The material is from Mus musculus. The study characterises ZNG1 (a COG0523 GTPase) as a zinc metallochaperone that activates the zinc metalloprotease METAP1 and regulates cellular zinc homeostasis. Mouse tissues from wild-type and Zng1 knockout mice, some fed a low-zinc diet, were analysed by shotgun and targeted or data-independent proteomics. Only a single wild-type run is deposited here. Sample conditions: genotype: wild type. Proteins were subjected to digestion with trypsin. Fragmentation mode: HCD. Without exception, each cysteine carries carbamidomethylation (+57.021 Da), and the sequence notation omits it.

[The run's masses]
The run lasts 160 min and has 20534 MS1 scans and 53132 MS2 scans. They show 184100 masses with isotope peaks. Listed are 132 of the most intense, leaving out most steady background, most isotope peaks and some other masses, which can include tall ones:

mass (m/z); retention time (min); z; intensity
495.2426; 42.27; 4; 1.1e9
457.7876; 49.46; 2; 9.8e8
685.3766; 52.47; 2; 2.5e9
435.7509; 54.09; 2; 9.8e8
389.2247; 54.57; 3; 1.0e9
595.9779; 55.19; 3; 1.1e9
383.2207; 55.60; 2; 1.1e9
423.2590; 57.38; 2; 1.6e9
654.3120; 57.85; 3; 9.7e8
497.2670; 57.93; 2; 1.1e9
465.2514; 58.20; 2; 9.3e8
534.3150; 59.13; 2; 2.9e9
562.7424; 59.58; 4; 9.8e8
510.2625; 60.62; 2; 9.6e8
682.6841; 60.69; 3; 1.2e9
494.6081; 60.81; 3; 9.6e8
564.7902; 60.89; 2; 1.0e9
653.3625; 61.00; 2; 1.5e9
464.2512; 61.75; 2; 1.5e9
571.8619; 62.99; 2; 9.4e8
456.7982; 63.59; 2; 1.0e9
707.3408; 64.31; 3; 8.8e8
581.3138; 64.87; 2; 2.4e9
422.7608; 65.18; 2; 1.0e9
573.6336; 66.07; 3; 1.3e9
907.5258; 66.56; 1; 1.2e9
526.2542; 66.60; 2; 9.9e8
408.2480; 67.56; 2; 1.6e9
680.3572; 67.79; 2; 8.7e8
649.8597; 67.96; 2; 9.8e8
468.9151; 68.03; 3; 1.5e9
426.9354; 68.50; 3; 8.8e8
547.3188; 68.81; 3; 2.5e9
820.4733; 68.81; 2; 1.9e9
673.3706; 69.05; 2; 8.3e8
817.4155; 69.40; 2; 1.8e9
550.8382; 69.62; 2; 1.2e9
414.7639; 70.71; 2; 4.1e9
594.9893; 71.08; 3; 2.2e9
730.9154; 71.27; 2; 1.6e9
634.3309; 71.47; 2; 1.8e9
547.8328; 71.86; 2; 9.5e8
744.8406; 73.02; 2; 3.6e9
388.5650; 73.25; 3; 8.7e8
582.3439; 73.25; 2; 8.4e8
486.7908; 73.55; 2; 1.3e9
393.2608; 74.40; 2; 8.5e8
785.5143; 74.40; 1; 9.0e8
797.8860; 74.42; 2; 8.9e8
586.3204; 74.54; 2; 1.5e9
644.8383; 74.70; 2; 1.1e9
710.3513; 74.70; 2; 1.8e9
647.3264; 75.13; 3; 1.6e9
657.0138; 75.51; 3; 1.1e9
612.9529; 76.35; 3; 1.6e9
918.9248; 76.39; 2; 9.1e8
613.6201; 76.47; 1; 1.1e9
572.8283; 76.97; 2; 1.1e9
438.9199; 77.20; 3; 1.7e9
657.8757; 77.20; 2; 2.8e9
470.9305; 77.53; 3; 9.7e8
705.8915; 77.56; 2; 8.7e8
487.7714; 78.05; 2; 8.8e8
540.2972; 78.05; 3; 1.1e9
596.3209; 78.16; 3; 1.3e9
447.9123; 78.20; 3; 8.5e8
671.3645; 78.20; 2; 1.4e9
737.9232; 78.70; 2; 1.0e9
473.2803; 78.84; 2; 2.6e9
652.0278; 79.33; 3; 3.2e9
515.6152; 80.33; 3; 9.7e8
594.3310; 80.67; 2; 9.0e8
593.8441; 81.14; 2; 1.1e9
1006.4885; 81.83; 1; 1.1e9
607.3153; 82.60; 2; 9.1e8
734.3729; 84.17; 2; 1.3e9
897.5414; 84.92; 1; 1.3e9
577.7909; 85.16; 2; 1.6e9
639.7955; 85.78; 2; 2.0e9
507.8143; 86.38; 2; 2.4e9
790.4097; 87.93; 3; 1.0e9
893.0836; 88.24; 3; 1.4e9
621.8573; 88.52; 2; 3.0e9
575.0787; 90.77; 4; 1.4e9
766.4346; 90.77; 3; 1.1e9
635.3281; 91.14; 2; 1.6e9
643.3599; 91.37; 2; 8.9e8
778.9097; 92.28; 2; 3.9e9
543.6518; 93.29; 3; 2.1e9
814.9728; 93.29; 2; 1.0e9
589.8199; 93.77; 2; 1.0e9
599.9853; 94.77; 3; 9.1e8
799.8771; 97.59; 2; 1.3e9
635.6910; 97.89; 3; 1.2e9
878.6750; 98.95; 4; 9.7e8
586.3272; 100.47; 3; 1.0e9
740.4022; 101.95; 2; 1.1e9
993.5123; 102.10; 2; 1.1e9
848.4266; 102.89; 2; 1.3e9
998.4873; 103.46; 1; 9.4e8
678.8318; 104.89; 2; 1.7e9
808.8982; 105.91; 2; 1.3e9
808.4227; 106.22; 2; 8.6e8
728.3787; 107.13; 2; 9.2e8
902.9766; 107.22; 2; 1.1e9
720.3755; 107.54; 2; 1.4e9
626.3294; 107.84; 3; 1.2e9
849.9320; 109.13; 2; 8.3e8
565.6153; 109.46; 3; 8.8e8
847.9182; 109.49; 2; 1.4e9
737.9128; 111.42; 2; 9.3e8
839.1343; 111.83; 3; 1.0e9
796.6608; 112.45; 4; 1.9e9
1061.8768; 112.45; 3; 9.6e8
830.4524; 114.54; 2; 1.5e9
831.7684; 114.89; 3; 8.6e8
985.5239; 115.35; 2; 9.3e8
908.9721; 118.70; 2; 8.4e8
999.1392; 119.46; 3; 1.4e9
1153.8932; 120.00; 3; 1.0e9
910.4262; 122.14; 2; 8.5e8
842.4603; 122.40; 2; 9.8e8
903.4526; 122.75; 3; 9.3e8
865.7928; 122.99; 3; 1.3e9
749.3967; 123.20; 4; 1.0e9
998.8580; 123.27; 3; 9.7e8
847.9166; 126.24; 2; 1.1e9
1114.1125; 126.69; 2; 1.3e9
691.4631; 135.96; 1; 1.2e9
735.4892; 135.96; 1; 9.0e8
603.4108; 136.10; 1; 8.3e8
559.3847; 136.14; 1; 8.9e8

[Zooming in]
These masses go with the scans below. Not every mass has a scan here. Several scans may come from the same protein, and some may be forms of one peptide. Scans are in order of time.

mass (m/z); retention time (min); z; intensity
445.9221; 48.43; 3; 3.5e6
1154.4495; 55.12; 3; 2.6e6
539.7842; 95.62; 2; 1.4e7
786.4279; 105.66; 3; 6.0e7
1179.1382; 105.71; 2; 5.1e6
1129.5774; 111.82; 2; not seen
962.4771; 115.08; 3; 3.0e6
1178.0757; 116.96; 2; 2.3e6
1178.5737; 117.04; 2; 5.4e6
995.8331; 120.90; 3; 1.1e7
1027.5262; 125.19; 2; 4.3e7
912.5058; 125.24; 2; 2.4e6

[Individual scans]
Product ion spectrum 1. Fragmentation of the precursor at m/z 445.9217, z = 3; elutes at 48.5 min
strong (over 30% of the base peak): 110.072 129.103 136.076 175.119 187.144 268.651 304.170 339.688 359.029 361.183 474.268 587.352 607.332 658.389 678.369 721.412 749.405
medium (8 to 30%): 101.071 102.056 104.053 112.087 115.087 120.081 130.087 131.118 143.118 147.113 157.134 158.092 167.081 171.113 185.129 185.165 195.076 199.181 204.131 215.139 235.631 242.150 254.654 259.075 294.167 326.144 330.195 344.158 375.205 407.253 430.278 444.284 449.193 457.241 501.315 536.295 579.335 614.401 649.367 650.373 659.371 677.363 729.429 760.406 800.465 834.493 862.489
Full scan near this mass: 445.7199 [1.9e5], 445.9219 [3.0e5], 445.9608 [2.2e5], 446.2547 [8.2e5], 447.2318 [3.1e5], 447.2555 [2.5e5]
Matched peaks: 102.06 immonium E, 110.07 immonium H, 112.09 immonium R-NH3, 143.12 int. LG-CO, 157.13 int. AL-CO, 158.09 y1-NH3, 171.11 int. LG, 175.12 y1, 185.13 int. AL, 204.13 b3^2+, 268.65 b4^2+, 294.17 b2, 304.17 b5^2+, 339.69 b6^2+, 344.16 y3-NH3, 361.18 y3, 375.21 b7^2+, 407.25 b3, 457.24 y4-NH3, 474.27 y4, 536.30 b4, 579.34 a5, 587.35 y5, 607.33 b5, 650.37 a6, 658.39 y6, 678.37 b6, 721.41 a7, 729.43 y7, 749.41 b7, 800.47 y8, 834.49 a8, 862.49 b8
ID: RHLEAAALLGER
Reliability: very high

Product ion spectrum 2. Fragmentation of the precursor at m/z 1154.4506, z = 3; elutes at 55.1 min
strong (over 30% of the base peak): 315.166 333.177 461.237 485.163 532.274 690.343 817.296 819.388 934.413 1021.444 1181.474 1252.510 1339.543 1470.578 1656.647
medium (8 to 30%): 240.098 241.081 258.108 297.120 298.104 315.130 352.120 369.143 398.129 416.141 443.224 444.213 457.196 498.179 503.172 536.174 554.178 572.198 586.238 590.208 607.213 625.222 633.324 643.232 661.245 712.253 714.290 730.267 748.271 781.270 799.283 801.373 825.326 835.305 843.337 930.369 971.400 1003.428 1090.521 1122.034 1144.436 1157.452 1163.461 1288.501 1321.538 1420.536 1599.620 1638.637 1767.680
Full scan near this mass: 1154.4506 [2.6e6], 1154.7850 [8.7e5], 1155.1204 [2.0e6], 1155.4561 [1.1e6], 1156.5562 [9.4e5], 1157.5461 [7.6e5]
Matched peaks: 240.10 int. EQ-H2O, 258.11 int. EQ, 297.12 int. EQG-H2O, 315.13 int. EQG, 315.17 y3-H2O, 333.18 y3, 398.13 b5-H2O, 416.14 b5, 443.22 y4-H2O, 444.21 y4-NH3, 457.20 int. PTEE, 461.24 y4, 485.16 b6-H2O, 503.17 b6, 532.27 y5, 572.20 b7-H2O, 586.24 int. PTEEE, 590.21 b7, 633.32 y6, 643.23 b8-H2O, 661.25 b8, 690.34 y7, 714.29 int. PTEEEQ, 730.27 b9-H2O, 748.27 b9, 801.37 y8-H2O, 817.30 b10-H2O, 819.39 y8, 835.31 b10, 934.41 y9, 1003.43 y10-H2O, 1021.44 y10, 1144.44 b13-H2O, 1163.46 y11-H2O, 1181.47 y11, 1252.51 y12, 1321.54 y13-H2O, 1339.54 y13, 1420.54 b15, 1470.58 y14, 1599.62 y15, 1638.64 y16-H2O, 1656.65 y16, 1767.68 y17-NH3
ID: EGGGDSSASSPTEEEQEQGEMSACSDEGTAQEGK
Reliability: very high

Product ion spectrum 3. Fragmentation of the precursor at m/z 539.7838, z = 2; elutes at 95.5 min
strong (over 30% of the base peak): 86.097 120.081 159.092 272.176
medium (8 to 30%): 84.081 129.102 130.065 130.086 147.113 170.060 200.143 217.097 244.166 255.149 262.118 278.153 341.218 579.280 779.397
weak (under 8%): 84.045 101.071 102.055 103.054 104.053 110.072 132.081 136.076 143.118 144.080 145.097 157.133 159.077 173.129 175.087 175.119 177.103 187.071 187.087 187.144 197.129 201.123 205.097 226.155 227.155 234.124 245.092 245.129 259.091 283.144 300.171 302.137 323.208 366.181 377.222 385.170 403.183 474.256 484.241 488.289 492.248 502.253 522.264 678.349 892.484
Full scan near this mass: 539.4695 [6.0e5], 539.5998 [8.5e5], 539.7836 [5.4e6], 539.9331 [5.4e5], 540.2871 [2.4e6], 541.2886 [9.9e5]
Matched peaks: 84.08 immonium K-NH3, 86.10 immonium L/I, 104.05 immonium M, 129.10 y1-H2O, 130.09 y1-NH3, 147.11 y1, 159.09 immonium W, 272.18 a2, 278.15 y2, 300.17 b2, 302.14 int. VSD, 377.22 y3, 403.18 int. TVSD, 492.25 y4, 579.28 y5, 678.35 y6, 779.40 y7, 892.48 y8
ID: WLTVSDVMK
Reliability: very high

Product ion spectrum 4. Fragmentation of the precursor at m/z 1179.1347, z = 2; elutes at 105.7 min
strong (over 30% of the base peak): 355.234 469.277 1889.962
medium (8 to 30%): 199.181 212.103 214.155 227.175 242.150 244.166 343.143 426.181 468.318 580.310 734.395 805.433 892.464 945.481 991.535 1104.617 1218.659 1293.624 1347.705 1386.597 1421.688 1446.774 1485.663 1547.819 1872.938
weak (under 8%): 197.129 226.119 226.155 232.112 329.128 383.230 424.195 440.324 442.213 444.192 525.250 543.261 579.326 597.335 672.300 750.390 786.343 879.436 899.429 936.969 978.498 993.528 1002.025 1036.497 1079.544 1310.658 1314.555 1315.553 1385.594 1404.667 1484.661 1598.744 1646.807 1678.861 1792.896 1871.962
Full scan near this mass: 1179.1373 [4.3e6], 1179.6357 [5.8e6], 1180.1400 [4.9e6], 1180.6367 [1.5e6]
Matched peaks: 199.18 a2, 212.10 int. PN, 214.16 int. LQ-CO, 226.12 int. QP, 226.16 y2-H2O, 227.18 b2, 242.15 int. LQ, 244.17 y2, 343.14 int. PNM, 355.23 b3, 424.20 int. SAHQ, 440.32 a4, 444.19 int. PNMT, 468.32 b4, 469.28 y4, 543.26 int. PNMTV, 580.31 y5-NH3, 597.34 y5, 672.30 int. PNMTVE, 734.40 y6, 805.43 y7, 892.46 y8, 936.97 y17-NH3^2+, 945.48 y17^2+, 991.54 y9, 993.53 b18^2+, 1002.03 y18^2+, 1104.62 y10, 1218.66 y11, 1347.71 y12, 1446.77 y13, 1547.82 y14, 1678.86 y15, 1792.90 y16, 1871.96 b17-NH3, 1872.94 y17-NH3, 1889.96 y17
ID: LLQLPNMTVENIVSAHQPQPK
Reliability: very high

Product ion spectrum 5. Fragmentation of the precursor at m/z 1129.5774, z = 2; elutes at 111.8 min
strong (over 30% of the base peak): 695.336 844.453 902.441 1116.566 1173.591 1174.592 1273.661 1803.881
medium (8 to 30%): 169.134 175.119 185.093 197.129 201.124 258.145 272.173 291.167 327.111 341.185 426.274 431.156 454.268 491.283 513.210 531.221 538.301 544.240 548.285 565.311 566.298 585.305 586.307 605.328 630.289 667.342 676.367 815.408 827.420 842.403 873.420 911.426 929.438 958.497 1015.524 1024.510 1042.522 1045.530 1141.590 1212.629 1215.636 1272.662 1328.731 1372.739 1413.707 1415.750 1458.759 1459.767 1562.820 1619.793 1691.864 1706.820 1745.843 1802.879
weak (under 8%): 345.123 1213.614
Matched peaks: 201.12 a2, 258.15 int. VAS, 291.17 y3, 491.28 y5, 538.30 a5, 548.29 b5-H2O, 566.30 b5, 605.33 y6, 667.34 a6, 676.37 y7, 695.34 b6, 827.42 y9-NH3, 842.40 b7, 844.45 y9, 911.43 b8-H2O, 929.44 b8, 958.50 y10, 1024.51 b9-H2O, 1042.52 b9, 1045.53 y11, 1116.57 y12, 1141.59 b10, 1212.63 b11, 1215.64 y13, 1328.73 y14, 1413.71 b13, 1415.75 y15, 1562.82 y16, 1691.86 y17
ID: LDLSHEFSLVASNPAANSLGSK selected as M+1
Reliability: very high

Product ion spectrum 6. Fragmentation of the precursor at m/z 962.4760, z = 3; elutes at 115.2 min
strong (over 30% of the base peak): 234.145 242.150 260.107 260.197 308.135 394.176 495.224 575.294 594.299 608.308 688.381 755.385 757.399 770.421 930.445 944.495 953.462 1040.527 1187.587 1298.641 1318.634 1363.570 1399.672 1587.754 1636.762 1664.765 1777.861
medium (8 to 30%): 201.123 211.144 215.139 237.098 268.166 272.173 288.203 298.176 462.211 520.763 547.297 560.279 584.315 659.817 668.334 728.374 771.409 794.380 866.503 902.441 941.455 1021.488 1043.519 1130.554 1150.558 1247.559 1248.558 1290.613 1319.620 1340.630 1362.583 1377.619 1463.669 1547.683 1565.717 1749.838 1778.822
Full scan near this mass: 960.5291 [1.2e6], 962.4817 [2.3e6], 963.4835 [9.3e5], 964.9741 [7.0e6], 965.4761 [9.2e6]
Matched peaks: 242.15 b2, 272.17 y2, 298.18 int. PLS, 560.28 y5, 770.42 y7, 794.38 y14^2+, 930.45 y8, 1043.52 y9, 1130.55 y10, 1290.61 y11, 1298.64 b13, 1377.62 y12, 1587.75 y14
ID: LQIASGPQEMSGVPLSCSICPLSSNPR
Reliability: high

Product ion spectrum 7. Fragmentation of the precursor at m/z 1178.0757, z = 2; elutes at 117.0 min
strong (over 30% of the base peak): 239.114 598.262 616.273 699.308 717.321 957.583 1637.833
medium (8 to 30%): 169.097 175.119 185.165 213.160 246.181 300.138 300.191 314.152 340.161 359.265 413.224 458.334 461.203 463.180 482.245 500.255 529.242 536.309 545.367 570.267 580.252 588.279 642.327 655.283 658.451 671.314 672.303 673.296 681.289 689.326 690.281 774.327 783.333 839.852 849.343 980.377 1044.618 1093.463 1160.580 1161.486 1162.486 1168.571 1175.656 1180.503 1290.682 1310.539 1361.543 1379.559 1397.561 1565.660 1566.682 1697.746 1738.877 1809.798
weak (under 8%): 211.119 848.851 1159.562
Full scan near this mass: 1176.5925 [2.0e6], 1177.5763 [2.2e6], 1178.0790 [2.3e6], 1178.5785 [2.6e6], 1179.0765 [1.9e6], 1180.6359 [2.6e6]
Matched peaks: 169.10 int. PA, 185.17 int. VL-CO, 211.12 int. TH-CO, 213.16 int. VL, 239.11 int. TH, 246.18 y2, 300.14 int. PAM, 300.19 int. LSV, 340.16 int. THT, 359.27 y3, 413.22 int. PAML, 458.33 y4, 461.20 b4-H2O, 463.18 int. PSYD, 500.26 int. PAMLS, 545.37 y5, 588.28 a5, 598.26 b5-H2O, 616.27 b5, 658.45 y6, 689.33 a6, 690.28 b12-H2O^2+, 699.31 b6-H2O, 717.32 b6, 774.33 b14-H2O^2+, 783.33 b14^2+, 839.85 b15-H2O^2+, 848.85 b15^2+, 957.58 y9, 1044.62 y10, 1161.49 b10-H2O, 1162.49 b10-H2O isotope, 1168.57 parent-H2O^2+, 1175.66 y11, 1290.68 y12, 1310.54 b11, 1379.56 b12-H2O, 1397.56 b12, 1565.66 b14, 1637.83 y15, 1738.88 y16, 1809.80 b16
ID: ETFTHTPSYDMSPAMLSVLVK selected as M+1
Reliability: very high

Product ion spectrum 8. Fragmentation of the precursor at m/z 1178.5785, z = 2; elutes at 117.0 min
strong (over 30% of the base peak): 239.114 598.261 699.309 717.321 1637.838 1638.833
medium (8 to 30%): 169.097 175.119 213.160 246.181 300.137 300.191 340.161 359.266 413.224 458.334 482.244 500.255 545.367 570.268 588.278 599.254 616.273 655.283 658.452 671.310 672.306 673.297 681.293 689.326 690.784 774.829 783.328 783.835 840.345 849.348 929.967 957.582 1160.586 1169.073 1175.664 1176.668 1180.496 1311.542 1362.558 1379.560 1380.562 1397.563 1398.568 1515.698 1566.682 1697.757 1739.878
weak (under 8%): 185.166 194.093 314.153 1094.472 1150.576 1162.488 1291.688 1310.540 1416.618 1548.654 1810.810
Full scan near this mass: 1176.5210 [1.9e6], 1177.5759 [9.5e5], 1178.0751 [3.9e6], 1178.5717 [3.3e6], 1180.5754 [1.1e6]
Matched peaks: 246.18 y2, 300.14 int. PAM, 300.19 int. LSV, 340.16 int. THT, 359.27 y3, 413.22 int. PAML, 458.33 y4, 500.26 int. PAMLS, 545.37 y5, 588.28 a5, 598.26 b5-H2O, 616.27 b5, 658.45 y6, 689.33 a6, 699.31 b6-H2O, 717.32 b6, 783.33 b14^2+, 783.84 b14^2+ isotope, 929.97 y17-NH3^2+, 957.58 y9, 1169.07 parent-NH3^2+, 1175.66 y11, 1176.67 y11 isotope, 1310.54 b11, 1311.54 b11 isotope, 1379.56 b12-H2O, 1380.56 b12-H2O isotope, 1397.56 b12, 1398.57 b12 isotope, 1637.84 y15, 1638.83 y15 isotope
ID: ETFTHTPSYDMSPAMLSVLVK selected as M+2
Reliability: very high

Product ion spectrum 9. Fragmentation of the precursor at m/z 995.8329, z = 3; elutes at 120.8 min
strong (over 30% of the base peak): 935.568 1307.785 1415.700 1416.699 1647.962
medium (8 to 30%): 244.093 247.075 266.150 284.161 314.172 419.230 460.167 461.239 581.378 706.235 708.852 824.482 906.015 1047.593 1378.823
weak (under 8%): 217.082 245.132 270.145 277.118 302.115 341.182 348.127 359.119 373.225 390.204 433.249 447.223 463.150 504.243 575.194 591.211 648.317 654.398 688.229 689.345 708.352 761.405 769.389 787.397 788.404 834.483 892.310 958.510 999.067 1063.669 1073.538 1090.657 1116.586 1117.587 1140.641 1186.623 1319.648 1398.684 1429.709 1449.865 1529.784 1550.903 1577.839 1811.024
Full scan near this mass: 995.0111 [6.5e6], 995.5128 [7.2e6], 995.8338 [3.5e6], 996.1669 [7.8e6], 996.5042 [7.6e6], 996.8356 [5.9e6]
Matched peaks: 217.08 int. DT, 244.09 int. DQ, 247.08 b2, 266.15 int. PSV-H2O, 270.15 int. PTA, 284.16 int. PSV, 302.12 int. DW, 341.18 int. PTAA, 348.13 b3, 359.12 int. DQD, 373.23 int. PFK, 447.22 int. PSVY, 460.17 int. DTDQ, 461.24 int. VYPT, 463.15 b4, 581.38 y5, 591.21 b5, 654.40 y12^2+, 688.23 b6-H2O, 706.24 b6, 824.48 y16^2+, 892.31 b7, 906.02 y17^2+, 935.57 y9, 999.07 y19^2+, 1047.59 y20^2+, 1063.67 y10, 1140.64 y21^2+, 1307.79 y12, 1378.82 y13, 1449.87 y14, 1550.90 y15, 1647.96 y16, 1811.02 y17
ID: MDTDQDWPSVYPTAAPFKPSAVPLPVR
Reliability: very high

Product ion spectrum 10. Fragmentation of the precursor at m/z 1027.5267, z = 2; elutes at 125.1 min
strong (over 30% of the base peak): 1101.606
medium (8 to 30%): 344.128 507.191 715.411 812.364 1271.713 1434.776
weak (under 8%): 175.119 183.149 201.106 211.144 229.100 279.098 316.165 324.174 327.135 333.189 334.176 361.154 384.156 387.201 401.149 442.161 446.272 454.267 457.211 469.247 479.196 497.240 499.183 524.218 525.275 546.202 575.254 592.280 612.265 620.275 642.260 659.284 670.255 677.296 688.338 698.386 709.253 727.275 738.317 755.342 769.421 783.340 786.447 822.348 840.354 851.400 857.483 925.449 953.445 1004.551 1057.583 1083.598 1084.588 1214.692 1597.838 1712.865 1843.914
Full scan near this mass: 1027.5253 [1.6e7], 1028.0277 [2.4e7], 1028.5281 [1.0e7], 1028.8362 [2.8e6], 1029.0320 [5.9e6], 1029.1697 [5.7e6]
Matched peaks: 175.12 y1, 183.15 a2, 201.11 int. PM-CO, 211.14 b2, 229.10 int. PM, 279.10 int. DY, 316.17 y3-NH3, 324.17 b3-H2O, 327.14 int. YY, 333.19 y3, 334.18 int. YGI, 344.13 int. PMD, 384.16 int. YYG, 387.20 int. PFAA, 442.16 int. DYY, 446.27 y4, 454.27 int. PTALA, 457.21 b4, 497.24 int. YYGI, 499.18 int. DYYG, 507.19 int. PMDY, 592.28 a5, 620.28 b5, 670.26 int. PMDYY, 698.39 y7-NH3, 715.41 y7, 727.28 int. PMDYYG, 755.34 a6, 769.42 y8-NH3, 783.34 b6, 786.45 y8, 812.36 a7, 822.35 b7-H2O, 840.35 b7, 857.48 y9, 925.45 a8, 953.45 b8, 1004.55 y10, 1083.60 y11-H2O, 1084.59 y11-NH3, 1101.61 y11, 1214.69 y12, 1271.71 y13, 1434.78 y14, 1597.84 y15, 1712.87 y16, 1843.91 y17
ID: LPMDYYGIPFAAPTALASR
Reliability: very high

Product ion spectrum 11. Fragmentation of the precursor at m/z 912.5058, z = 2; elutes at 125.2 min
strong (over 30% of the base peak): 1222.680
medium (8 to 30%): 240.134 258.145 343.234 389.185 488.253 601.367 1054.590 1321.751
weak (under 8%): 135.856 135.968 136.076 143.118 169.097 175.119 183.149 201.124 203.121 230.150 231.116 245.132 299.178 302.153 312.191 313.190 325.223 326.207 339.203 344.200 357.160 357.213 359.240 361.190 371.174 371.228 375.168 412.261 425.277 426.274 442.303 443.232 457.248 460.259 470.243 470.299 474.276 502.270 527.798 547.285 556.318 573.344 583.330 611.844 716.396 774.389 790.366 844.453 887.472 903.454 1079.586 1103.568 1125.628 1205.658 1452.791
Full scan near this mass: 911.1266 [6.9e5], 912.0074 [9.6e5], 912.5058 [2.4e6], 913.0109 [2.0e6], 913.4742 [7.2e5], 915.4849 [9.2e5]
Matched peaks: 169.10 int. PA, 175.12 y1, 201.12 b2, 203.12 int. MV-CO, 230.15 a3, 231.12 int. MV, 240.13 b3-H2O, 245.13 int. IM, 258.15 b3, 302.15 int. GIM, 339.20 int. PIQ, 343.23 a4, 344.20 int. IMV, 359.24 y3, 371.23 b4, 389.19 int. SGIM, 474.28 a5, 502.27 b5, 527.80 y9^2+, 583.33 b6-H2O, 601.37 y5, 611.84 y11^2+, 716.40 y6, 844.45 y7, 1054.59 y9, 1125.63 y10, 1205.66 y11-NH3, 1222.68 y11, 1321.75 y12, 1452.79 y13
ID: LSGIMVPAPIQDLEALR selected as M+1
Reliability: high

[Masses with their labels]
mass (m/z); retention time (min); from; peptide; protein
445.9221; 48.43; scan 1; RHLEAAALLGER; Trmt6
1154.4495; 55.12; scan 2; EGGGDSSASSPTEEEQEQGEMSACSDEGTAQEGK; Marcksl1
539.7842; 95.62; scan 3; WLTVSDVMK; a variant or close relative of Rhpn2
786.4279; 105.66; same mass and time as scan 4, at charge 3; LLQLPNMTVENIVSAHQPQPK; Ubap2
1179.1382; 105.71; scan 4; LLQLPNMTVENIVSAHQPQPK; Ubap2
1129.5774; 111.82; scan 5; LDLSHEFSLVASNPAANSLGSK selected as M+1; Kif20b
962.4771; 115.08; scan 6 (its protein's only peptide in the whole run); LQIASGPQEMSGVPLSCSICPLSSNPR; Bub1b (rests on one peptide)
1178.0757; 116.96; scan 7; ETFTHTPSYDMSPAMLSVLVK selected as M+1; Rhpn2
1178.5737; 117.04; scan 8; ETFTHTPSYDMSPAMLSVLVK selected as M+2; Rhpn2
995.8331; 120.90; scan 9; MDTDQDWPSVYPTAAPFKPSAVPLPVR; Mrps35
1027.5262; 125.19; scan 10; LPMDYYGIPFAAPTALASR; Ubap2
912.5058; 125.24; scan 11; LSGIMVPAPIQDLEALR selected as M+1; -

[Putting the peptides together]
- Scans 3, 7 and 8: 2 peptides of Rhophilin-2 (Rhpn2, Q8BWR8) or of its close relatives.
- Scans 4 and 10: 2 peptides of Ubiquitin-associated protein 2 (Ubap2, Q91VX2). These scans cover residues 481-501 and 849-867 of its 1132 residues.